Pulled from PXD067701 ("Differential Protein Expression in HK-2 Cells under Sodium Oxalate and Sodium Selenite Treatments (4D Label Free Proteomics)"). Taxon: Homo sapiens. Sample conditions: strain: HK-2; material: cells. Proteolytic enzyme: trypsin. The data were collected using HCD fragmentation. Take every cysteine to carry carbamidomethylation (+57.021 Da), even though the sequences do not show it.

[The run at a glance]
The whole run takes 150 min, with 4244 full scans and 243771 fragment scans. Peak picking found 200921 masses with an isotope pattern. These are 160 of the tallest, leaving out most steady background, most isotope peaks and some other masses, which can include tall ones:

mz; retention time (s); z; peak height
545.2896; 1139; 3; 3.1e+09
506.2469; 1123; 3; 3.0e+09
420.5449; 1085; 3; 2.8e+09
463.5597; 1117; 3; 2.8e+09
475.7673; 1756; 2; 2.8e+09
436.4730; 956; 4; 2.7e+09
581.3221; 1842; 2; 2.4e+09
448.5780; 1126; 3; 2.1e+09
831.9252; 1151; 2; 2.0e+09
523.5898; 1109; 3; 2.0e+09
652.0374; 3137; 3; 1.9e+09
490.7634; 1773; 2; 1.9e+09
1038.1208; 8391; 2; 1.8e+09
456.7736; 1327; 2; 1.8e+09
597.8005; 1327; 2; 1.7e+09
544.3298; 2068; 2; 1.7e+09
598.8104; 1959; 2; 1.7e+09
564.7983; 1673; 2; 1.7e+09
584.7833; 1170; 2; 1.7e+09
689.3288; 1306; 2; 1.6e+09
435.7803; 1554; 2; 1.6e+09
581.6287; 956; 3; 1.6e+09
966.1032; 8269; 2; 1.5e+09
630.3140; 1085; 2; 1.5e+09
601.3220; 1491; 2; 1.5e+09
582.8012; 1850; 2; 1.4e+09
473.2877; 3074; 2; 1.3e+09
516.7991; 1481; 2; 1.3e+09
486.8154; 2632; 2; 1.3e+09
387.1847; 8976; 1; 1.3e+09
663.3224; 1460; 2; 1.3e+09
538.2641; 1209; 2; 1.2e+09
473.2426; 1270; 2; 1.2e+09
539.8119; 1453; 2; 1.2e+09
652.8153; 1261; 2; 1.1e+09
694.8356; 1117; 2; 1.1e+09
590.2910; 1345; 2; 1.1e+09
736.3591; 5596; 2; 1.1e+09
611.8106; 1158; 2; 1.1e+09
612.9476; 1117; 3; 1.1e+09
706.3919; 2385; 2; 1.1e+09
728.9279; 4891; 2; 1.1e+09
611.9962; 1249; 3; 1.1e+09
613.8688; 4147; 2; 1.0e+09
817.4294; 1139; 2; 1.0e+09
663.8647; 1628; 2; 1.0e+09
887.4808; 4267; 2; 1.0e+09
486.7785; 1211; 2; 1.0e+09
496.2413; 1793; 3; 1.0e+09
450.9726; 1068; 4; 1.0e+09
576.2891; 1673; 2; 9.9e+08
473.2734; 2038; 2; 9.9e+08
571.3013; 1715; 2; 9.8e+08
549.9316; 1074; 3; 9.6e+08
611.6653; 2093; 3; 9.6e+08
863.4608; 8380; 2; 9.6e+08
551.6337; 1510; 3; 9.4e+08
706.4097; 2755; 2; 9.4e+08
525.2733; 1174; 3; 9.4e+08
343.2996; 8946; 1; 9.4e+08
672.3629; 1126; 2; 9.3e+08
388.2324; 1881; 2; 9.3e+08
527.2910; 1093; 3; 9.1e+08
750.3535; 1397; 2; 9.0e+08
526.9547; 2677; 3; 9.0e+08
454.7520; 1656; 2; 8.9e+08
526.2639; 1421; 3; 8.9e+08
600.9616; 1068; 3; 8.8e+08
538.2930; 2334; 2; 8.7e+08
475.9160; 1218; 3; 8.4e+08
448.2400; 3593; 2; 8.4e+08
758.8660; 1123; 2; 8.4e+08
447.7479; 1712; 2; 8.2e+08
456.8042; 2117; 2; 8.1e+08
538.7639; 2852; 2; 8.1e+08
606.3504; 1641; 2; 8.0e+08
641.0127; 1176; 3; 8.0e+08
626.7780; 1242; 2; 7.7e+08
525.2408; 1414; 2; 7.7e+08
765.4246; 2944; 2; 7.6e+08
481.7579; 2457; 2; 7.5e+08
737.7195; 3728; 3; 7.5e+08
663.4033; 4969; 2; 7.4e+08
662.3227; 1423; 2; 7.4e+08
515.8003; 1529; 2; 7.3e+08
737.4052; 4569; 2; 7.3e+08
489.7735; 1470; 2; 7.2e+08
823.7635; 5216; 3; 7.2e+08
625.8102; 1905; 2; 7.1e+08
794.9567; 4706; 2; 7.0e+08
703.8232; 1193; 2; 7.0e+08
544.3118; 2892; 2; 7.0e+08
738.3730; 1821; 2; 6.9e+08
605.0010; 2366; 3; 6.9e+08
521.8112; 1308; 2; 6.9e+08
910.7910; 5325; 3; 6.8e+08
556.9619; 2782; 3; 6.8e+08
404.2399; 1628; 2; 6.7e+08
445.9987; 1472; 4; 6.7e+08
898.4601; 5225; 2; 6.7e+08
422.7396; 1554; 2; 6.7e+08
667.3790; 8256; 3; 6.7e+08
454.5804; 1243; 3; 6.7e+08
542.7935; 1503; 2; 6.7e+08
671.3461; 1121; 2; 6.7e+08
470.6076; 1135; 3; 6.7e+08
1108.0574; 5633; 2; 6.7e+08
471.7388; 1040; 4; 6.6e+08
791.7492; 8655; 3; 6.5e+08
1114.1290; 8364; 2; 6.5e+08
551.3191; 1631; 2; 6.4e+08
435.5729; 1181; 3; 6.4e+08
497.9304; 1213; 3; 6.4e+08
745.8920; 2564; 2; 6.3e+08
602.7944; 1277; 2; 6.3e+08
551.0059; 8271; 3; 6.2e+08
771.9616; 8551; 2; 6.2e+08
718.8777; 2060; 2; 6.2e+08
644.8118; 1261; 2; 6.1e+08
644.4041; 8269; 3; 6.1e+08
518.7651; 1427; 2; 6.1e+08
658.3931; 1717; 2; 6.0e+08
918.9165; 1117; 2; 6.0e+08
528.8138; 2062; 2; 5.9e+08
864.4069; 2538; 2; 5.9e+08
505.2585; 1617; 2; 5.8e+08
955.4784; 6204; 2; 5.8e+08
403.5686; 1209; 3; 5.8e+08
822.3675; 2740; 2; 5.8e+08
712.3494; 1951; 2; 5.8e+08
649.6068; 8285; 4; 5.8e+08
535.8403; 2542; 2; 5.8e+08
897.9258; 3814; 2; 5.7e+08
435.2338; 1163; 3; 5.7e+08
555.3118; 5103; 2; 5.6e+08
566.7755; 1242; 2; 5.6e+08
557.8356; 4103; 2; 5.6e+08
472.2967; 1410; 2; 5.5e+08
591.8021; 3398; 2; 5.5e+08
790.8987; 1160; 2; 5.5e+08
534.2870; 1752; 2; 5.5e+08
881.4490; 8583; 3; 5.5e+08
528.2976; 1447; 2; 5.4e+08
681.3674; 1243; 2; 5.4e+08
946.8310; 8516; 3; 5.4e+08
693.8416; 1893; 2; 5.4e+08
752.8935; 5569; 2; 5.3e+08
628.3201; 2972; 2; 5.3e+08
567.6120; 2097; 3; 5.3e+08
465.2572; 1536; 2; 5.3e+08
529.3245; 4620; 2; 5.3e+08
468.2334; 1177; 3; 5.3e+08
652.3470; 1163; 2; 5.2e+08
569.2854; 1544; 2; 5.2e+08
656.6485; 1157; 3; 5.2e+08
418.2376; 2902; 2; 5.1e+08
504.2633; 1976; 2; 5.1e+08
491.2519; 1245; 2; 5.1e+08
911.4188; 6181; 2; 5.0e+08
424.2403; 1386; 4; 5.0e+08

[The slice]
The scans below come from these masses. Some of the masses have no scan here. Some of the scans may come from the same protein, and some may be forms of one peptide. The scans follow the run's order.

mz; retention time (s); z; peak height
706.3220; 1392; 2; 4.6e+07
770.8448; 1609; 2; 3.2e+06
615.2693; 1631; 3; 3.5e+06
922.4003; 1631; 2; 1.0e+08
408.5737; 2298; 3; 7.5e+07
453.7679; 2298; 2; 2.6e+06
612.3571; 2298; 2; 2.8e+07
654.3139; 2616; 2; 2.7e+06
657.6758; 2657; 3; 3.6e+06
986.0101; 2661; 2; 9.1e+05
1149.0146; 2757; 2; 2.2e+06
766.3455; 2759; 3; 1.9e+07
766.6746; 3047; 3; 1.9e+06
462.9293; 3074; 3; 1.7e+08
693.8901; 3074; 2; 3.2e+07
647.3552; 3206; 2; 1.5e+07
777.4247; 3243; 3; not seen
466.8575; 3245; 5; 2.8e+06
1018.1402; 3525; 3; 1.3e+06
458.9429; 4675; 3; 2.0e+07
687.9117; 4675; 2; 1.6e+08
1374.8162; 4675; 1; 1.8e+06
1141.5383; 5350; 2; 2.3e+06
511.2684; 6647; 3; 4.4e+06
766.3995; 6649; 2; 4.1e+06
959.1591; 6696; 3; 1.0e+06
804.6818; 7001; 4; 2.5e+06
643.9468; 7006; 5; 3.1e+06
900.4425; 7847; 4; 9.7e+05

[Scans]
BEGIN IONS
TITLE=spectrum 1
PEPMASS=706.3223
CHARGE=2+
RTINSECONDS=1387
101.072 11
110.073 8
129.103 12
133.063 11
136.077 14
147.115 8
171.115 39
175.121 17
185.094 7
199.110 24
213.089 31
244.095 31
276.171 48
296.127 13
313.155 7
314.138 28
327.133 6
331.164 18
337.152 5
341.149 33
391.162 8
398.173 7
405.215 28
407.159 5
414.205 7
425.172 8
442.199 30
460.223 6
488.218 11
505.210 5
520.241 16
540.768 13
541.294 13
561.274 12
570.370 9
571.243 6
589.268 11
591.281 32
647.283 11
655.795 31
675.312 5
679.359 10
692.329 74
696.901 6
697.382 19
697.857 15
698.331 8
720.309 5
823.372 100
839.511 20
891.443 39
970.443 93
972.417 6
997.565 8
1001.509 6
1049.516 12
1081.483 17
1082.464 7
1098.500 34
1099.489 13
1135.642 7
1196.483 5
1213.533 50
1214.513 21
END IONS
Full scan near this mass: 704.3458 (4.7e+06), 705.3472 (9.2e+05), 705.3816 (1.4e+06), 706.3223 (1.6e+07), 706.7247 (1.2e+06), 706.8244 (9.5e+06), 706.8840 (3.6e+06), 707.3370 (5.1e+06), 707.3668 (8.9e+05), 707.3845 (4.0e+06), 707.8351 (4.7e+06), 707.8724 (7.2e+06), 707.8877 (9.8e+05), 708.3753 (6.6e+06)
Annotation: y1 +R (175.121) | y2 +T (276.171) | y3 +E (405.215) | y4 +D (520.241) | y5 +A (591.281) | y6 +T (692.329) | y7 +M (823.372) | y8 +F (970.443) | y9 +Q (1098.500) | y10 +D (1213.533) | y11^2+ +P (655.795) | b2 +TP (199.110) | b3 +D (314.138) | b4 +Q (442.199) | b5 +F (589.268) | b6 +M (720.309) | y9-NH3 (1081.483) | y11-NH3^2+ (647.283) | b3-H2O (296.127) | b4-NH3 (425.172) | a2 (171.115) | a4 (414.205) | a5 (561.274) | internal PD-CO (185.094) | internal PD (213.089) | internal DQ (244.095) | internal PDQ (341.149) | internal PDQF (488.218) | imm Q (101.072)
Call: TPDQFMTADETR
Conf.: very high, 99%
Source protein: CD44 antigen (CD44, P16070)

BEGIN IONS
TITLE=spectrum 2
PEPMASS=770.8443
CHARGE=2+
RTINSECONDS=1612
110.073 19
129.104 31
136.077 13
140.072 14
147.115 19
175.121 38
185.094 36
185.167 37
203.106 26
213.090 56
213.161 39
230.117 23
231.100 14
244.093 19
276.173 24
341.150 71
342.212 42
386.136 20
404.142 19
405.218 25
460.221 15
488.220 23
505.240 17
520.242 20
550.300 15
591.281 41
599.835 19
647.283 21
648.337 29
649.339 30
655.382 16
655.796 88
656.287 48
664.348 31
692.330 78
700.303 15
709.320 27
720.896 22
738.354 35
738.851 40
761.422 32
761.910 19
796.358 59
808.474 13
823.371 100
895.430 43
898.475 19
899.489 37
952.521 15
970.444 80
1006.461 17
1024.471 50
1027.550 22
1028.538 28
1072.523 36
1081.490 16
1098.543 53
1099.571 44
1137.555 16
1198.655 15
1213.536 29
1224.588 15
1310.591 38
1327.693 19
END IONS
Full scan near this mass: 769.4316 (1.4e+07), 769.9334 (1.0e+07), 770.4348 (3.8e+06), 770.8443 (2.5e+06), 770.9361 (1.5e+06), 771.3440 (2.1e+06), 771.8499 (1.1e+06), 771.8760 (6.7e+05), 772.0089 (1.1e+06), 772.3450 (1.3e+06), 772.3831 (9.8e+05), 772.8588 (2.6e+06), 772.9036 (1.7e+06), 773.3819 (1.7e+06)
Compared with scan 1, the neutral mass is about 129.04 Da heavier. Recurring here: that scan's y3, y4, y5, y6, y7, y8, y10 and y11^2+.
Annotation: y1 +R (175.121) | y2 +T (276.173) | y3 +E (405.218) | y4 +D (520.242) | y5 +A (591.281) | y6 +T (692.330) | y7 +M (823.371) | y8 +F (970.444) | y10 +DQ (1213.536) | y11 +P (1310.591) | y11^2+ (655.796) | b2 +ET (231.100) | y11-NH3^2+ (647.283) | b2-H2O (213.090) | b6-H2O (700.303) | a2 (203.106) | internal PDQ (341.150) | internal PDQF (488.220)
Call: ETPDQFMTADETR
Conf.: very high, 99%
Source protein: CD44 antigen (CD44, P16070)

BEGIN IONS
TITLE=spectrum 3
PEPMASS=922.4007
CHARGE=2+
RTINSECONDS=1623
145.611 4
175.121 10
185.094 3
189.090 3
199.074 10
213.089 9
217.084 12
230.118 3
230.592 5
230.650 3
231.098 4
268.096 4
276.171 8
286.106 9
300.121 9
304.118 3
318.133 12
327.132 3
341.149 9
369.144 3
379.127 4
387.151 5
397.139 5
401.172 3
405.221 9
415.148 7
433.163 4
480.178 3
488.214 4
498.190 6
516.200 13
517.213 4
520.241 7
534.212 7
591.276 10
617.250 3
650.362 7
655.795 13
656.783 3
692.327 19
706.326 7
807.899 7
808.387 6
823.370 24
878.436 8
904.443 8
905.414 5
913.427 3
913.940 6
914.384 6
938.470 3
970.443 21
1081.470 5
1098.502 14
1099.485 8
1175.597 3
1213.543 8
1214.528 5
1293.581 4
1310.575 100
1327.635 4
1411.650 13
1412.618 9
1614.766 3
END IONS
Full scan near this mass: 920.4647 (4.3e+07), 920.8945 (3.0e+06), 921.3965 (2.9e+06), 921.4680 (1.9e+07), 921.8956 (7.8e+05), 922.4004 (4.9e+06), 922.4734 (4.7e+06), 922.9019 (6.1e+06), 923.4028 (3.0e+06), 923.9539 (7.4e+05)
Against scan 2, this peptide measures about 303.11 Da heavier. The peaks in common include scan 2's y4, y5, y6, y7, y8, y10, y11 and y11^2+. Shifted by that mass: that scan's b2 to 534.212 (b5 here).
Annotation: y1 +R (175.121) | y2 +T (276.171) | y4 +DE (520.241) | y5 +A (591.276) | y6 +T (692.327) | y7 +M (823.370) | y8 +F (970.443) | y9 +Q (1098.502) | y10 +D (1213.543) | y11 +P (1310.575) | y11^2+ (655.795) | y12 +T (1411.650) | y12^2+ (706.326) | b2 +ES (217.084) | b3 +S (304.118) | b4 +E (433.163) | b5 +T (534.212) | y9-NH3 (1081.470) | b2-H2O (199.074) | b3-H2O (286.106) | b4-H2O (415.148) | b5-H2O (516.200) | a2 (189.090) | internal PD-CO (185.094) | internal PD (213.089) | internal ET (231.098) | internal SET-H2O (300.121) | internal SET (318.133) | internal PDQ (341.149)
Call: ESSETPDQFMTADETR
Conf.: very high, 99%
Source protein: CD44 antigen (CD44, P16070)

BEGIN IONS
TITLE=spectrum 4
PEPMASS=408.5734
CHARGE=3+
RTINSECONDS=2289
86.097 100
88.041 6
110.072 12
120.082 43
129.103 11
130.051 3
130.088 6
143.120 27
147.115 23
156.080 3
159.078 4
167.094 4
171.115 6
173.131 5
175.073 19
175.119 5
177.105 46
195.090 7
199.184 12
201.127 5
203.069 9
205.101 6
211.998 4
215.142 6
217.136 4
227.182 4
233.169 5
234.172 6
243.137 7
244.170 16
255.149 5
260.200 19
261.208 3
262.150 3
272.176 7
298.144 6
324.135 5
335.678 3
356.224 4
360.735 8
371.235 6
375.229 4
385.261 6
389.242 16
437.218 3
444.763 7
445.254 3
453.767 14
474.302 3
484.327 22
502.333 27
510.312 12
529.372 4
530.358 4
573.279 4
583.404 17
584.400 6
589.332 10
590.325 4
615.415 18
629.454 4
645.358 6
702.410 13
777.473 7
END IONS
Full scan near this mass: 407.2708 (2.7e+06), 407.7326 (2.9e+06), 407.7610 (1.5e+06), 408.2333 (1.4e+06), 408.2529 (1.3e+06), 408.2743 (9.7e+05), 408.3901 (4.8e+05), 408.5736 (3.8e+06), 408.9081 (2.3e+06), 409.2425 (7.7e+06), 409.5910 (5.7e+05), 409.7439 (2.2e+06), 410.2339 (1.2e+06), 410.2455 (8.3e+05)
Annotation: y1 +R (175.119) | y2 +P (272.176) | y3 +I (385.261) | y4 +V (484.327) | y5 +V (583.404) | y6^2+ +H (360.735) | y7 +G (777.473) | y7^2+ (389.242) | y8^2+ +E (453.767) | y9^2+ +I (510.312) | b2 +GF (205.101) | y2-NH3 (255.149) | y8-H2O^2+ (444.763) | y8-NH3^2+ (445.254) | a2 (177.105) | internal GH-CO (167.094) | internal GH (195.090) | internal IE-CO (215.142) | internal IE (243.137) | internal EGH (324.135) | internal IEGH (437.218) | imm L/I (86.097) | imm H (110.072) | imm F (120.082)
Call: GFIEGHVVIPR
Conf.: very high, 99%
Source protein: CD44 antigen (CD44, P16070)

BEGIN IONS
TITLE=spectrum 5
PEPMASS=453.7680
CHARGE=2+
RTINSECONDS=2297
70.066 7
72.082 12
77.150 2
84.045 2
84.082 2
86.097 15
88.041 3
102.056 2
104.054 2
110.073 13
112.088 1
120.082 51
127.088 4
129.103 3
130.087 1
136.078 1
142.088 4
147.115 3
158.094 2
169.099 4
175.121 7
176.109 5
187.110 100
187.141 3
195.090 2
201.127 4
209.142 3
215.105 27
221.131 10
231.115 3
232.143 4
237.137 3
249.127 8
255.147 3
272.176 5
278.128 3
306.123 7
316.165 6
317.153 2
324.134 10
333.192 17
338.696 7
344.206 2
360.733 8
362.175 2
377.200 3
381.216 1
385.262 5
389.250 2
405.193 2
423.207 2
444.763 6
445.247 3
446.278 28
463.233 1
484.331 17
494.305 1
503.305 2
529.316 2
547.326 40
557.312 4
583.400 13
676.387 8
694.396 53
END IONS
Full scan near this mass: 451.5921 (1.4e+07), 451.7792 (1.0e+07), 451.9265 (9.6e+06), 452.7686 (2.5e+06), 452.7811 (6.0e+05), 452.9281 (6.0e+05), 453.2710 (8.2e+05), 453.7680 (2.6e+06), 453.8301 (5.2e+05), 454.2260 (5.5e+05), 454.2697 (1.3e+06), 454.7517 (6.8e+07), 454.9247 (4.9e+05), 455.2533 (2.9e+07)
Compared with scan 4, this peptide measures about 317.18 Da lighter. The two peak together, so the shorter may have broken off the longer in the ion source. Shared peaks include that scan's y1, y2, y3, y4, y5, y6^2+ and y7^2+.
Annotation: y1 +R (175.121) | y2 +P (272.176) | y3 +I (385.262) | y4 +V (484.331) | y5 +V (583.400) | y6^2+ +H (360.733) | y7^2+ +G (389.250) | b3 +EGH (324.134) | b4 +V (423.207) | y1-NH3 (158.094) | y2-NH3 (255.147) | b3-H2O (306.123) | b4-H2O (405.193) | a1 (102.056) | parent-H2O^2+ (444.763) | parent-NH3^2+ (445.247) | imm P (70.066) | imm V (72.082) | imm E-H2O (84.045) | imm L/I (86.097) | imm H (110.073) | imm R-NH3 (112.088)
Call: EGHVVIPR
Conf.: very high, 99%
Source protein: CD44 antigen (CD44, P16070)

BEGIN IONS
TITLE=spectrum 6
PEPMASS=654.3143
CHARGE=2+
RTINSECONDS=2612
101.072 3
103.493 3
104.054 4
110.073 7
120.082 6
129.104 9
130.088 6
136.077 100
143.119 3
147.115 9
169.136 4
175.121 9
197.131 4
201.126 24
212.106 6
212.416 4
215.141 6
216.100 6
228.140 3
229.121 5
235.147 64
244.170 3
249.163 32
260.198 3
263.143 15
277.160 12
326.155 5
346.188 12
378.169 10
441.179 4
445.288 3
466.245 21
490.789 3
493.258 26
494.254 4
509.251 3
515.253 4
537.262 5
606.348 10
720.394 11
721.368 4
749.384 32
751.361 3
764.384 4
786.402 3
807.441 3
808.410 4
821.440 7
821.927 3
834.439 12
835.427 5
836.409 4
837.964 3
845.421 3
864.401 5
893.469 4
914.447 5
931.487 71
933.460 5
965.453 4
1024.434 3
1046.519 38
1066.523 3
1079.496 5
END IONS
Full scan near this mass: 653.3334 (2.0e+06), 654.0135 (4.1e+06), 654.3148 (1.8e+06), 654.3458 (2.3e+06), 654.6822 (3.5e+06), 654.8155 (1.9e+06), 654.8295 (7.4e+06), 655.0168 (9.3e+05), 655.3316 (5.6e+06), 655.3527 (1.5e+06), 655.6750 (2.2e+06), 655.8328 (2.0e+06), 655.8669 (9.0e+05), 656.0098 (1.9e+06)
Annotation: y1 +R (175.121) | y4 +AGY (466.245) | y6 +PW (749.384) | y7 +D (864.401) | y8 +T (965.453) | y9 +N (1079.496) | b2 +DI (229.121) | a2 (201.126) | imm Y (136.077)
Call: DINTDPWAGYR
Conf.: moderate, 80%
Source protein: Methionine aminopeptidase 1 (METAP1, P53582), if the peptide is right

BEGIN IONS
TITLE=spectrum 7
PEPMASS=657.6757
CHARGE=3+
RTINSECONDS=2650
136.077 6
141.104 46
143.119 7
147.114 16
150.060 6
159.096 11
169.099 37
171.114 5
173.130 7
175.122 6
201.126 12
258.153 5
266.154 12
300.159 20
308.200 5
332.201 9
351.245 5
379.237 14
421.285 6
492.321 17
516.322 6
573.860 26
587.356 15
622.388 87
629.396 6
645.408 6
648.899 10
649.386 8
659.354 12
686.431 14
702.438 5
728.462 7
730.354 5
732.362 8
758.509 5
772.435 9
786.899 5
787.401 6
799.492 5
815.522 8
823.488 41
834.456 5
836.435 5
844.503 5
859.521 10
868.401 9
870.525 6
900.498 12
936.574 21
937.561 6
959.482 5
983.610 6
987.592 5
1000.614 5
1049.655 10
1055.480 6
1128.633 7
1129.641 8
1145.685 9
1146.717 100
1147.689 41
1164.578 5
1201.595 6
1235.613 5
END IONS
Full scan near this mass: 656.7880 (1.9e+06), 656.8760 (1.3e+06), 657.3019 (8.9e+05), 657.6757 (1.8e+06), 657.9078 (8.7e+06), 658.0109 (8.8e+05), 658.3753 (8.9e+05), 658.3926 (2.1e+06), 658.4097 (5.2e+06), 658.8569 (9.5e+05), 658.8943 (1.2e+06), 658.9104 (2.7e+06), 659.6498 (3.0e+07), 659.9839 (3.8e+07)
Annotation: y1 +K (147.114) | y11 (1164.578) | y12 +A (1235.613) | y14^2+ +SH (730.354) | y15^2+ +I (786.899) | y16^2+ +V (836.435) | b3 +ADL (300.159) | b15-H2O^2+ (732.362) | y15^2+ M+1 (787.401)
Call: ADLVISHAGAGSCLETLEK
Conf.: high, 90%
Source protein: UDP-N-acetylglucosamine transferase subunit ALG13 (ALG13, Q9NP73)

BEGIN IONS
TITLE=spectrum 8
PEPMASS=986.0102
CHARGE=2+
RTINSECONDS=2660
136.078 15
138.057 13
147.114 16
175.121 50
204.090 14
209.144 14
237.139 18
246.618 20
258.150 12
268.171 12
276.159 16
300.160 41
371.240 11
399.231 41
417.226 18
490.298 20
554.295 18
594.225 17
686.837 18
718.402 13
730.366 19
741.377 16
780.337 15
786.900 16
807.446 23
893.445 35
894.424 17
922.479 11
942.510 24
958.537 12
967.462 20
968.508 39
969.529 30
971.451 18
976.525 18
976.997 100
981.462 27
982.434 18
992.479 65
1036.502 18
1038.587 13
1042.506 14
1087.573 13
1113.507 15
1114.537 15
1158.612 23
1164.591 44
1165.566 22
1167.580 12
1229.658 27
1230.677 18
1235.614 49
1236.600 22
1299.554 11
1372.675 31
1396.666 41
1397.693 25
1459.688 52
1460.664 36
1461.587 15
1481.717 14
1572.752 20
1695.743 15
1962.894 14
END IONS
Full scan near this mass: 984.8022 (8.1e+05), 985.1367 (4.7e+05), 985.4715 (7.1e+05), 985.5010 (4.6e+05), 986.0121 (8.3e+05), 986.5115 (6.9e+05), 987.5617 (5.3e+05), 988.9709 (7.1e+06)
Same neutral mass as scan 7, in a different charge state and at about the same time. Recurring here: scan 7's b3, y1, y11, y12, y14^2+ and y15^2+.
Annotation: y1 +K (147.114) | y2 +E (276.159) | y4 +TL (490.298) | y9 (1036.502) | y11 +GA (1164.591) | y12 +A (1235.614) | y13 +H (1372.675) | y13^2+ (686.837) | y14 +S (1459.688) | y14^2+ (730.366) | y15^2+ +I (786.900) | b3 +ADL (300.160) | b4 +V (399.231) | b8 (807.446) | b15 (1481.717) | b15^2+ (741.377) | y2-H2O (258.150) | y3-H2O (371.240) | b7-H2O (718.402) | parent-H2O^2+ (976.997)
Call: ADLVISHAGAGSCLETLEK
Conf.: very high, 99%
Source protein: UDP-N-acetylglucosamine transferase subunit ALG13 (ALG13, Q9NP73)

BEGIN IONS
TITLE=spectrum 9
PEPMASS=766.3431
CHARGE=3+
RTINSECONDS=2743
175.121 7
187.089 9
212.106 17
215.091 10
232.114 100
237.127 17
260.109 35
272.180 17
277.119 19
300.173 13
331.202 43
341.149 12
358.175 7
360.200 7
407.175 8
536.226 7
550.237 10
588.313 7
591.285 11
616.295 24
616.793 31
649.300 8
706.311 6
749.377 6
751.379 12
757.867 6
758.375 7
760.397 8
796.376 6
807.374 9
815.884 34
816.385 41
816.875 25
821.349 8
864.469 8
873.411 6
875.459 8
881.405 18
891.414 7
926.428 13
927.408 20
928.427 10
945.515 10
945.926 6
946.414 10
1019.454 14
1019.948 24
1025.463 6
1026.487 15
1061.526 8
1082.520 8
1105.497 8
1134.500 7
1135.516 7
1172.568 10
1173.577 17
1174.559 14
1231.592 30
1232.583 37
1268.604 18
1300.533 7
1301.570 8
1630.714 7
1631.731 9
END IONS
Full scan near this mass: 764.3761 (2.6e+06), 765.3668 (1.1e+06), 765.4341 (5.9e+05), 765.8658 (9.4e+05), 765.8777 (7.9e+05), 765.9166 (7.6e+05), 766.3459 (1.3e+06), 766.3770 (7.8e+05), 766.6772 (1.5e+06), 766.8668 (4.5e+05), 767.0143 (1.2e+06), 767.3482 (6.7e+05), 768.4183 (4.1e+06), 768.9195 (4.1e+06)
Annotation: y3 +PSK (331.202) | y5 +ME (591.285) | y6 +D (706.311) | y9 +KLN (1061.526) | y14 (1630.714) | y14^2+ (815.884) | y15^2+ +M (881.405) | y16^2+ +E (945.926) | y17^2+ +F (1019.454) | b2 +CV (260.109) | b3 +F (407.175) | b4 +E (536.226) | y14-NH3^2+ (807.374) | a2 (232.114) | internal PNE (341.149) | internal NDK (358.175) | y14^2+ M+1 (816.385) | y17^2+ M+1 (1019.948)
Call: CVFEMPNENDKLNDMEPSK
Conf.: high, 90%
Source protein: Vesicle-associated membrane protein-associated protein A (VAPA, Q9P0L0)

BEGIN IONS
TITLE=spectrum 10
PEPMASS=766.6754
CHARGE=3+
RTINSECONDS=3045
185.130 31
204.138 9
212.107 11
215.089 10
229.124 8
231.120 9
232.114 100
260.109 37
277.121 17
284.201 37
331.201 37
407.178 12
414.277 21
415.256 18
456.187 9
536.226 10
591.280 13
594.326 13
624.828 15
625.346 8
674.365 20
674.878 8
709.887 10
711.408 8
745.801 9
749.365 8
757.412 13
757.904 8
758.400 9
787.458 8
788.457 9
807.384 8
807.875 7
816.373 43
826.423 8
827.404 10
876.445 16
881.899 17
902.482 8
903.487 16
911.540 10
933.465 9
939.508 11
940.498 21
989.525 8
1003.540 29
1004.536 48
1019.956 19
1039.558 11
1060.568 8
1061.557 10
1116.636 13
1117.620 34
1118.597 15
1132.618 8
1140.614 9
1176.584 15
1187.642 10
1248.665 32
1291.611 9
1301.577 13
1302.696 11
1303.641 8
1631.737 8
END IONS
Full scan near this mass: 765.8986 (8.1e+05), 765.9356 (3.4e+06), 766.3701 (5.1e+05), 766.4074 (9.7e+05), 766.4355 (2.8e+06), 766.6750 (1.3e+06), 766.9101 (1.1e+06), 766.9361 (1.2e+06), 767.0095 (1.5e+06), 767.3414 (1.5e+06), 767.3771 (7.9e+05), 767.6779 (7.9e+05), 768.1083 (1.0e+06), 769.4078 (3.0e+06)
Relative to scan 9, the neutral mass is about 1.00 Da heavier. The peaks in common include that scan's b2, b3, b4, y3 and y5. Shifted by that mass, divided by the ion's charge: that scan's y14 to 1631.737, y14^2+ to 816.373, y15^2+ to 881.899, y17^2+ to 1019.956.
Annotation: y3 +PSK (331.201) | y5 +ME (591.280) | y10 (1176.584) | y11 +N(+0.98) (1291.611) | y14 +PNE (1631.737) | y14^2+ (816.373) | y15^2+ +M (881.899) | y17^2+ +FE (1019.956) | b2 +CV (260.109) | b3 +F (407.178) | b4 +E (536.226) | a2 (232.114)
Call: CVFEMPNEN(+0.98)DKLNDMEPSK
Conf.: low, 55%
Other candidates: CVFEMPN(+0.98)ENDKLNDMEPSK - very low, 20%
Source protein: Vesicle-associated membrane protein-associated protein A (VAPA, Q9P0L0), if the peptide is right

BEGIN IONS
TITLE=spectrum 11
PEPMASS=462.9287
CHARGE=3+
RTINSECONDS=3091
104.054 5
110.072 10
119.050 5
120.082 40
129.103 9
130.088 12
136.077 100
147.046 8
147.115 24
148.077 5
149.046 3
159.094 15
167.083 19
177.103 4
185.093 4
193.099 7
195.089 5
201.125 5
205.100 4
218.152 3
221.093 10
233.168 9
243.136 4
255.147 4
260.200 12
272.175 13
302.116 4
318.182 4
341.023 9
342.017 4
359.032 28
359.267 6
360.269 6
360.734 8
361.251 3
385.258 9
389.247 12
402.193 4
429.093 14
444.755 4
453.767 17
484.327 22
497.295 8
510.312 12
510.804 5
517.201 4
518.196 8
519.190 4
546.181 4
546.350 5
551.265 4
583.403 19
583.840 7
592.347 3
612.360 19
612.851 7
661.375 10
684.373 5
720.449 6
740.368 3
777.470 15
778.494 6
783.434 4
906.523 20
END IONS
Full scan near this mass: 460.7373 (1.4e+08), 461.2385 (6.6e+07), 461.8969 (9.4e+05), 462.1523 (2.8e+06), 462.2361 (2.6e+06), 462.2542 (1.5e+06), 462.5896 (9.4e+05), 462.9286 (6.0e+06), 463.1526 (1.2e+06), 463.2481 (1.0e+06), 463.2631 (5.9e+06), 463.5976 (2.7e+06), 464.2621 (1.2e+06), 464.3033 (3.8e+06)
Compared with scan 4, the neutral mass is about 163.07 Da heavier. Recurring here: scan 4's y3, y4, y5, y6^2+, y7, y7^2+, y8^2+ and y9^2+.
Annotation: y2 +PR (272.175) | y3 +I (385.258) | y4 +V (484.327) | y5 +V (583.403) | y6 +H (720.449) | y6^2+ (360.734) | y7 +G (777.470) | y7^2+ (389.247) | y8 +E (906.523) | y8^2+ (453.767) | y9^2+ +I (510.312) | y10^2+ +F (583.840) | y11^2+ +G (612.360) | b2 +YG (221.093) | y2-NH3 (255.147) | y8-H2O^2+ (444.755) | a2 (193.099) | internal GF-CO (177.103) | internal GH (195.089) | internal GF (205.100) | internal IE (243.136) | internal GFI (318.182) | imm H (110.072) | imm F (120.082) | imm Y (136.077)
Call: YGFIEGHVVIPR
Conf.: very high, 99%
Source protein: CD44 antigen (CD44, P16070)

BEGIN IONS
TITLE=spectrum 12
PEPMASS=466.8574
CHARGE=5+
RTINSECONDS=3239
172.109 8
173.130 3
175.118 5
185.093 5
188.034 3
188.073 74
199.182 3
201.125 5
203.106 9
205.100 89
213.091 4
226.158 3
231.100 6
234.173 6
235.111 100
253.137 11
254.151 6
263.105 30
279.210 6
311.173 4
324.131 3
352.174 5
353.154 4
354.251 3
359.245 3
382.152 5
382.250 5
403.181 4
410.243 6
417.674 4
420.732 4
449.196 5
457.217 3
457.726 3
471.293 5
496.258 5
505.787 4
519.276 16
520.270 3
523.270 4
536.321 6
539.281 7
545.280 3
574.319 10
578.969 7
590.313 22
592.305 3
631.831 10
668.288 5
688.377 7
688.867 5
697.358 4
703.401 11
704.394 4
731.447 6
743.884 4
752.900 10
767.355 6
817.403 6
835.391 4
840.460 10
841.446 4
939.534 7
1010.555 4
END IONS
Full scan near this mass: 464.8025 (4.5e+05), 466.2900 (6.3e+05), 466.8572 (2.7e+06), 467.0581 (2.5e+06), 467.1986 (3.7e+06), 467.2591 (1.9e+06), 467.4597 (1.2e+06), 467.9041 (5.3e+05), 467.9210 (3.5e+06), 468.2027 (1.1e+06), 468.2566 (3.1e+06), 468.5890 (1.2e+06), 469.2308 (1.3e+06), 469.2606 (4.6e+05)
Annotation: y1 +R (175.118) | y3 +IA (359.245) | y4 +C (519.276) | y5 +A (590.313) | y6 +L (703.401) | y7 +H (840.460) | y7^2+ (420.732) | y8 +V (939.534) | y9 +A (1010.555) | y9^2+ (505.787) | y10^2+ +H (574.319) | y11^2+ +D (631.831) | y12^2+ +I (688.377) | y13^2+ +E (752.900) | y14^2+ +E (817.403) | y14^3+ (545.280) | y15^3+ +T (578.969) | y13-H2O^2+ (743.884) | internal PGV (254.151) | internal KPGV (382.250)
Call: IKPGVTTEEIDHAVHLACIAR
Conf.: very high, 99%
Source protein: Methionine aminopeptidase 1 (METAP1, P53582)

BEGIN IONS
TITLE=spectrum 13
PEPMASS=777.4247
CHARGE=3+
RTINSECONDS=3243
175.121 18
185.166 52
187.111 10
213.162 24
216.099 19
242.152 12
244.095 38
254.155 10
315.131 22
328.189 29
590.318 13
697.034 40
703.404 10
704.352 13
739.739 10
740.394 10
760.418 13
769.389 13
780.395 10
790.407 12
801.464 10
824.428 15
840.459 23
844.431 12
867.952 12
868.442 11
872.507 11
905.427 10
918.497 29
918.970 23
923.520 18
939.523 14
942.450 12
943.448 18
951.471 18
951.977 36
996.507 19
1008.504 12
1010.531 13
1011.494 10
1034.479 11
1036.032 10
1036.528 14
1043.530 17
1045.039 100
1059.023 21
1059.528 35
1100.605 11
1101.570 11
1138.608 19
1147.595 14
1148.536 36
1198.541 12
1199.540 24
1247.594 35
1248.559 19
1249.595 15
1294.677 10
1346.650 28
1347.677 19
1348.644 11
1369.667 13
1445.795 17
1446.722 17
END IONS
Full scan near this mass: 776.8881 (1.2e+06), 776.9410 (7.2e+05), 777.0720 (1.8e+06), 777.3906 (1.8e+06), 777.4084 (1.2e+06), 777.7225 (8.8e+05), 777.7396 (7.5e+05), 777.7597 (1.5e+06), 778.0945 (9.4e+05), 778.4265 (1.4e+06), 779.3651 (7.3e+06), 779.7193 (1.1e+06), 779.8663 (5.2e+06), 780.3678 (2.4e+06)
Same neutral mass as scan 12, at another charge and at about the same time. The peaks in common include scan 12's y1, y5, y6, y7 and y8.
Annotation: y1 +R (175.121) | y5 (590.318) | y6 +L (703.404) | y7 +H (840.459) | y8 +V (939.523) | y10 +HA (1147.595) | y15^2+ (867.952) | y18^2+ +GVT (996.507) | y19^2+ +P (1045.039) | y19-H2O^2+ (1036.032) | y19-NH3^2+ (1036.528)
Call: IKPGVTTEEIDHAVHLACIAR
Conf.: high, 90%
Source protein: Methionine aminopeptidase 1 (METAP1, P53582)

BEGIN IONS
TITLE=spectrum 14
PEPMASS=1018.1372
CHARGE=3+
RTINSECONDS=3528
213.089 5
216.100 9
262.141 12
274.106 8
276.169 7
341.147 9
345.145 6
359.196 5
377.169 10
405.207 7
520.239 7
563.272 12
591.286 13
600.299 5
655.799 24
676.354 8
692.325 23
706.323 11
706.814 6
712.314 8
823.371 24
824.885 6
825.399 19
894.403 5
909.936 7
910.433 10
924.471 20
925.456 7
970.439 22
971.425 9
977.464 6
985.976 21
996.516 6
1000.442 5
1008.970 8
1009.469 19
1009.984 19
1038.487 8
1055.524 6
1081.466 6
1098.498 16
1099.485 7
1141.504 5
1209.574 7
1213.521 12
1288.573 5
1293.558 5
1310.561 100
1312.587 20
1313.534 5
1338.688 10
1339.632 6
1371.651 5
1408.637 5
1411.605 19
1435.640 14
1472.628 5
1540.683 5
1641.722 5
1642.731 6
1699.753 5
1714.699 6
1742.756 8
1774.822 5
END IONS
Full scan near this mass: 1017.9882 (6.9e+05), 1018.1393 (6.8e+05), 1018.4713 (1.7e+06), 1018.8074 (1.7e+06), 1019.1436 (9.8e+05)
Against scan 3, this peptide measures about 1208.60 Da heavier. Recurring here: scan 3's y6, y7, y8, y9, y10, y11, y11^2+ and y12^2+.
Annotation: y2 +TR (276.169) | y3 +E (405.207) | y4 +D (520.239) | y5 +A (591.286) | y6 +T (692.325) | y7 +M (823.371) | y8 +F (970.439) | y9 +Q (1098.498) | y10 +D (1213.521) | y11 +P (1310.561) | y11^2+ (655.799) | y12 +T (1411.605) | y12^2+ (706.323) | y13 +E (1540.683) | y15 +SS (1714.699) | b2 +SQ (216.100) | b3 +E (345.145) | b6 +MVH (712.314) | b7 +L (825.399) | b8 +V (924.471) | y9-NH3 (1081.466) | y11-NH3 (1293.558) | b12-NH3 (1408.637) | internal PD (213.089) | internal PDQ (341.147)
Call: SQEMVHLVNK(+43.01)ESSETPDQFMTADETR
Conf.: high, 90%
Source protein: CD44 antigen (CD44, P16070)

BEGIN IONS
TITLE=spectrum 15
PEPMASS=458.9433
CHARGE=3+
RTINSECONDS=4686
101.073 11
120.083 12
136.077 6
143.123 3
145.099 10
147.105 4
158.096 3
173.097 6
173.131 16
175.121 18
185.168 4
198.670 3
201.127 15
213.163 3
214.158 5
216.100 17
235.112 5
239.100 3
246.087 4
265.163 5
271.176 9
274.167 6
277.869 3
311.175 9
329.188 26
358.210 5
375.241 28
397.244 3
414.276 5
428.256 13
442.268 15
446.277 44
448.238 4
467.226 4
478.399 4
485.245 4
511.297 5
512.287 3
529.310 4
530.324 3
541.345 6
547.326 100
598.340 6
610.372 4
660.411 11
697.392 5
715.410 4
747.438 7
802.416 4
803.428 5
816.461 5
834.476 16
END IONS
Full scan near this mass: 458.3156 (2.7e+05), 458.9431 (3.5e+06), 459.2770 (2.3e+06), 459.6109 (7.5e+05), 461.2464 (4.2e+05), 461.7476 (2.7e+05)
Annotation: y1 +R (175.121) | y3 +SL (375.241) | y4 +A (446.277) | y5 +T (547.326) | y5^2+ (274.167) | y6 +I (660.411) | y7 +S (747.438) | y8 +S (834.476) | b2 +IS (201.127) | b3 +Q (329.188) | b4 +I (442.268) | b5 +V (541.345) | b7 +SS (715.410) | y1-NH3 (158.096) | y2-NH3 (271.176) | y3-NH3 (358.210) | y4-H2O (428.256) | y5-H2O (529.310) | y5-H2O^2+ (265.163) | y8-H2O (816.461) | b3-H2O (311.175) | b6-H2O (610.372) | b7-H2O (697.392) | a2 (173.131) | a4 (414.276) | internal IV-CO (185.168) | internal IV (213.163) | internal SQ (216.100) | imm Q (101.073)
Call: ISQIVSSITASLR
Conf.: very high, 99%
Source protein: Tubulin alpha-1B chain (TUBA1B, P68363) (or a close relative)

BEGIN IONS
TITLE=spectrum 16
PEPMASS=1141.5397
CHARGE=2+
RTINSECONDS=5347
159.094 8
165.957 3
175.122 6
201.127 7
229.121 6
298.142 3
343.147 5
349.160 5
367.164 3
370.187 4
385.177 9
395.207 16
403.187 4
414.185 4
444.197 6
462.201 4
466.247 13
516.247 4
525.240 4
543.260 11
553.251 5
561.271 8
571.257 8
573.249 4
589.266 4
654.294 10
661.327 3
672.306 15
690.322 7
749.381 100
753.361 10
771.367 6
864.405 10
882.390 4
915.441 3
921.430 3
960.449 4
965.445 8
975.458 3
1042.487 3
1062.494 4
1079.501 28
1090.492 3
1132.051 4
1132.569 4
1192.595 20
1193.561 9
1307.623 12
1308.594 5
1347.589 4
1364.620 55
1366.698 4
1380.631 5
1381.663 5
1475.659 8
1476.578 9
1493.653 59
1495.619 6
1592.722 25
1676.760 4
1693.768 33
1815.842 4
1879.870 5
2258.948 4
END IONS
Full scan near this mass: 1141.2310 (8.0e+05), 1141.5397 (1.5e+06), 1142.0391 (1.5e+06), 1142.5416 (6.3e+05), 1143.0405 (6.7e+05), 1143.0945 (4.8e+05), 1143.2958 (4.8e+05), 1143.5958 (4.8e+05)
Annotation: y1 +R (175.122) | y3 +GY (395.207) | y4 +A (466.247) | y6 +PW (749.381) | y7 +D (864.405) | y8 +T (965.445) | y9 +N (1079.501) | y10 +I (1192.595) | y11 +D (1307.623) | y11^2+ (654.294) | y12 +G (1364.620) | y13 +E (1493.653) | y14 +V (1592.722) | y15 +T (1693.768) | y16 +W (1879.870) | b2 +EV (229.121) | b4 +SS (403.187) | b5 +W (589.266) | b6 +T (690.322) | b9 +VEG (975.458) | b10 +D (1090.492) | y9-NH3 (1062.494) | y12-NH3 (1347.589) | y13-H2O (1475.659) | y15-NH3 (1676.760) | b3-H2O (298.142) | b4-H2O (385.177) | b5-H2O (571.257) | b6-H2O (672.306) | b7-H2O (771.367) | a2 (201.127) | a5 (561.271) | internal SSWT (462.201) | internal WTVE (516.247) | imm W (159.094)
Call: EVSSWTVEGDINTDPWAGYR
Conf.: very high, 99%
Source protein: Methionine aminopeptidase 1 (METAP1, P53582)

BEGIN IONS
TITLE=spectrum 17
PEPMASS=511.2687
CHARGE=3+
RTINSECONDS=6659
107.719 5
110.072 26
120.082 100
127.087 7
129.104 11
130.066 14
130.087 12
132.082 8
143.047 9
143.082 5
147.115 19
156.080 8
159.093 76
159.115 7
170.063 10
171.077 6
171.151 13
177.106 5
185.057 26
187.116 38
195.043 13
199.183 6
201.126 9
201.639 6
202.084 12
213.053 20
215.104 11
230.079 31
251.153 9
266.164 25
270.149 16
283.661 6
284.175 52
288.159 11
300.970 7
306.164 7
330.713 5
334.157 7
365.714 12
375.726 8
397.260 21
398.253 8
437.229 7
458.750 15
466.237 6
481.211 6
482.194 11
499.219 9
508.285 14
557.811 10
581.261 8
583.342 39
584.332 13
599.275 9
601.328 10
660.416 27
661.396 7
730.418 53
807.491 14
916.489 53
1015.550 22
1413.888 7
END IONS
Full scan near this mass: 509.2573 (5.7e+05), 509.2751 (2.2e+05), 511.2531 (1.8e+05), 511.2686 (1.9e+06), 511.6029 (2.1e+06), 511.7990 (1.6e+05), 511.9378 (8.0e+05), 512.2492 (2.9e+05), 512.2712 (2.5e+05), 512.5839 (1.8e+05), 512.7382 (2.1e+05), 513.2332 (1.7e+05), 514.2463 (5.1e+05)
Annotation: y1 +K (147.115) | y2 +H (284.175) | y3 +L (397.260) | y4 +W (583.342) | y5 +F (730.418) | y5^2+ (365.714) | y6 +W (916.489) | y6^2+ (458.750) | y7 +V (1015.550) | y7^2+ (508.285) | y8^2+ +V (557.811) | y9^2+ +S (601.328) | b2 +DN (230.079) | y1-H2O (129.104) | y1-NH3 (130.087) | y2-H2O (266.164) | y4-NH3^2+ (283.661) | b2-NH3 (213.053) | b5-H2O (499.219) | b6-NH3 (599.275) | a2 (202.084) | internal LH (251.153) | internal TSV-H2O (270.149) | internal TSV (288.159) | internal WF-CO (306.164) | internal WF (334.157) | imm H (110.072) | imm F (120.082) | imm W (159.093)
Call: DNTSVVWFWLHK
Conf.: very high, 99%
Source protein: Cytochrome c oxidase subunit 5B, mitochondrial (COX5B, P10606)

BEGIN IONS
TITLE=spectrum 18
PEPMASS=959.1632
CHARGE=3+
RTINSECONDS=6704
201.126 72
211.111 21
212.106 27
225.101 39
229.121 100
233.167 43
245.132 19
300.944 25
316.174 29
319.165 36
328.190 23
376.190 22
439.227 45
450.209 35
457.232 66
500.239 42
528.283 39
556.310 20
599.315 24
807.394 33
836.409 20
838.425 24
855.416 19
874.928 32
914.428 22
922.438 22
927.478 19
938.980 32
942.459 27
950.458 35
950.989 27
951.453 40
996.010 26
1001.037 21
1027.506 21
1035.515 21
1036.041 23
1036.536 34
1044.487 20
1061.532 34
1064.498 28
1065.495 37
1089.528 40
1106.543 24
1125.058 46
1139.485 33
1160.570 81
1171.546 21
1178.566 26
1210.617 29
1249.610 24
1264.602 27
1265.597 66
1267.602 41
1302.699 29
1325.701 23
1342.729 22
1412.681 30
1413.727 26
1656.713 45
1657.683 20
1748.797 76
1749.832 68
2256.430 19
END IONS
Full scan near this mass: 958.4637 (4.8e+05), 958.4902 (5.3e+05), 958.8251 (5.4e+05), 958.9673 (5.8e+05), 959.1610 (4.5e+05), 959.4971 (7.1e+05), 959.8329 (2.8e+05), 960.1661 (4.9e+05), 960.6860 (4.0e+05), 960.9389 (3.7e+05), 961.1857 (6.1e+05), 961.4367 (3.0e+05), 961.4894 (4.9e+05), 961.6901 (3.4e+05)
Annotation: y7 (807.394) | y8 +D (922.438) | y9 +I (1035.515) | y16 (1748.797) | y16^2+ (874.928) | y17^2+ +K (938.980) | y20^2+ +GMI (1089.528) | y21^2+ +A (1125.058) | y22^2+ +A (1160.570) | y24^2+ +DV (1267.602) | b2 +EV (229.121) | b4 +LD (457.232) | b2-H2O (211.111) | b4-H2O (439.227) | a2 (201.126) | internal VLD (328.190)
Call: EVLDVAAGMIKPGVTTEEIDHAVHLAC
Conf.: high, 90%
Source protein: Methionine aminopeptidase 1 (METAP1, P53582)

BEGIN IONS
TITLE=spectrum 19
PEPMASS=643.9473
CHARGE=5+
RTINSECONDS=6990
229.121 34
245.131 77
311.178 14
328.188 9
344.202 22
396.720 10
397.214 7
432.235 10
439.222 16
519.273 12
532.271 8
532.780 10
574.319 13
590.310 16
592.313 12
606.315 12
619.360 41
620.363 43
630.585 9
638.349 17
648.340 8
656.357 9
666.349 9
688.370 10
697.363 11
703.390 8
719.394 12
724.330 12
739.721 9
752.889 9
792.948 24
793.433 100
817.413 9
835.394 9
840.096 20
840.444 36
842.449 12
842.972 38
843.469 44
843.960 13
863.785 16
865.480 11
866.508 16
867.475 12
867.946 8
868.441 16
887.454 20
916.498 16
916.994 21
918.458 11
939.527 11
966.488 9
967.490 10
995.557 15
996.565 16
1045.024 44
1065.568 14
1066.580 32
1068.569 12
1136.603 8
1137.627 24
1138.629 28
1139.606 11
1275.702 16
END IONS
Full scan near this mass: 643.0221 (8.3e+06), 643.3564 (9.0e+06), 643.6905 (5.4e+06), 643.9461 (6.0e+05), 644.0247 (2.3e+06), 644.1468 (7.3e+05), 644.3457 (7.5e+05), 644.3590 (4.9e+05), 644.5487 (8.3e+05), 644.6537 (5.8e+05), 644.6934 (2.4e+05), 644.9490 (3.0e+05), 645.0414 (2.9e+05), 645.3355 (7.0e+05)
Compared with scan 13, this peptide measures about 885.45 Da heavier. The peaks in common include that scan's y5, y6, y7, y8, y15^2+ and y19^2+.
Annotation: y4 (519.273) | y5 +A (590.310) | y6 +L (703.390) | y7 +H (840.444) | y8 +V (939.527) | y10^2+ +HA (574.319) | y12^2+ +ID (688.370) | y13^2+ +E (752.889) | y14^2+ +E (817.413) | y15^2+ +T (867.946) | y16^2+ +T (918.458) | y19^2+ +PGV (1045.024) | y20^3+ +K (739.721) | y23^3+ +GMI (840.096) | y24^3+ +A (863.785) | y25^3+ +A (887.454) | b2 +EV (229.121) | b4-H2O (439.222) | internal VLD (328.188) | y15^2+ M+1 (868.441)
Call: EVLDVAAGMIKPGVTTEEIDHAVHLACIAR
Conf.: very high, 99%
Source protein: Methionine aminopeptidase 1 (METAP1, P53582)

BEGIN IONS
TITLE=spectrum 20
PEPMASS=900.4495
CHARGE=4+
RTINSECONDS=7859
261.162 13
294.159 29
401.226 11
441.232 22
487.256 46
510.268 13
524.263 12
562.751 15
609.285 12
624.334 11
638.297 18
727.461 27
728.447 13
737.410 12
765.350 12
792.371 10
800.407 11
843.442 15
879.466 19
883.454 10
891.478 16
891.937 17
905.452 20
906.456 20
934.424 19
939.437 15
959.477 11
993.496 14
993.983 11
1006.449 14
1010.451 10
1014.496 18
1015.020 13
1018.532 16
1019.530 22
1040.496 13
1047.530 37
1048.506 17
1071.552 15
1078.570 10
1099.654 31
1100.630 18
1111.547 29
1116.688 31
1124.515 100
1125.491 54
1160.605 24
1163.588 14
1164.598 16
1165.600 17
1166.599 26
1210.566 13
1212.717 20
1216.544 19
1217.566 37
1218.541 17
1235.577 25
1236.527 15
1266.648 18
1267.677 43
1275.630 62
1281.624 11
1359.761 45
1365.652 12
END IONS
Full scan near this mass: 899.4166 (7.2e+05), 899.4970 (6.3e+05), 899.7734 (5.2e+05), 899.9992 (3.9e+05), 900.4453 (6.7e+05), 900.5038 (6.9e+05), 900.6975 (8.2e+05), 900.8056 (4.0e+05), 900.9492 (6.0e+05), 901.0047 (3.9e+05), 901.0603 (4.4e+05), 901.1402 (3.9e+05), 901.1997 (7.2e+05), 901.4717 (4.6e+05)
Annotation: y4 (487.256) | y6 +YD (765.350) | y9 +PFD (1124.515) | y9^2+ (562.751) | y11 +LQ (1365.652) | b8 (934.424) | b9 +I (1047.530) | b9^2+ (524.263) | b10 +I (1160.605) | b11 +D (1275.630) | b19-H2O^2+ (993.496) | b19-NH3^2+ (993.983) | b22-NH3^2+ (1165.600)
Call: YCVRPNSGIIDPGSTVTVSVMLQPFDYDPNEK
Conf.: high, 90%
Source protein: Vesicle-associated membrane protein-associated protein A (VAPA, Q9P0L0)

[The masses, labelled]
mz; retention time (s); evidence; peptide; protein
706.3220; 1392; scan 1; TPDQFMTADETR; CD44
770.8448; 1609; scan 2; ETPDQFMTADETR; CD44
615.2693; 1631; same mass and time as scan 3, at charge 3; ESSETPDQFMTADETR; CD44
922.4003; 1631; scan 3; ESSETPDQFMTADETR; CD44
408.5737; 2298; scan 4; GFIEGHVVIPR; CD44
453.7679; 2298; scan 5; EGHVVIPR; CD44
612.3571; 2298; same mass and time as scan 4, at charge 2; GFIEGHVVIPR; CD44
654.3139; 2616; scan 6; DINTDPWAGYR (uncertain); METAP1, if the peptide is right
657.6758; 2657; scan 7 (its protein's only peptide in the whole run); ADLVISHAGAGSCLETLEK; ALG13 (rests on one peptide)
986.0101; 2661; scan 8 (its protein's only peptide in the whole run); ADLVISHAGAGSCLETLEK; ALG13 (rests on one peptide)
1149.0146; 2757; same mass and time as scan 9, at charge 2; CVFEMPNENDKLNDMEPSK; VAPA
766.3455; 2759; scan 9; CVFEMPNENDKLNDMEPSK; VAPA
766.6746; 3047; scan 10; CVFEMPNEN(+0.98)DKLNDMEPSK (uncertain); VAPA, if the peptide is right
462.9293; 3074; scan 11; YGFIEGHVVIPR; CD44
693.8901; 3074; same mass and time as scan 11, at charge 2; YGFIEGHVVIPR; CD44
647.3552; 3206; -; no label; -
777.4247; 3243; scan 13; IKPGVTTEEIDHAVHLACIAR; METAP1
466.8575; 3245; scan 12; IKPGVTTEEIDHAVHLACIAR; METAP1
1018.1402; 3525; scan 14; SQEMVHLVNK(+43.01)ESSETPDQFMTADETR; CD44
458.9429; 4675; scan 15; ISQIVSSITASLR; TUBA1B (or a close relative)
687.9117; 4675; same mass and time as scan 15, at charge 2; ISQIVSSITASLR; TUBA1B (or a close relative)
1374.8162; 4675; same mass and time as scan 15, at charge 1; ISQIVSSITASLR; TUBA1B (or a close relative)
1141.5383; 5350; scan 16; EVSSWTVEGDINTDPWAGYR; METAP1
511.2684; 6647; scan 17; DNTSVVWFWLHK; COX5B
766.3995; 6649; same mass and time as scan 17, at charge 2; DNTSVVWFWLHK; COX5B
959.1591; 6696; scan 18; EVLDVAAGMIKPGVTTEEIDHAVHLAC; METAP1
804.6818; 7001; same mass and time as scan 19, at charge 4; EVLDVAAGMIKPGVTTEEIDHAVHLACIAR; METAP1
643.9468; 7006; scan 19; EVLDVAAGMIKPGVTTEEIDHAVHLACIAR; METAP1
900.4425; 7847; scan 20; YCVRPNSGIIDPGSTVTVSVMLQPFDYDPNEK; VAPA

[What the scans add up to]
- Scans 1, 2, 3, 4, 5, 11 and 14: 7 peptides of CD44 antigen (CD44, P16070). These scans cover residues 79-90 and 706-731 of its 742 residues.
- Scans 9 and 20: 2 peptides of Vesicle-associated membrane protein-associated protein A (VAPA, Q9P0L0). These scans cover residues 59-90 and 128-146 of its 249 residues. Scan 10 may belong here too.
- Scans 12, 13, 16, 18 and 19: 4 peptides of Methionine aminopeptidase 1 (METAP1, P53582). These scans cover residues 63-82 and 148-177 of its 386 residues. Scan 6 may belong here too.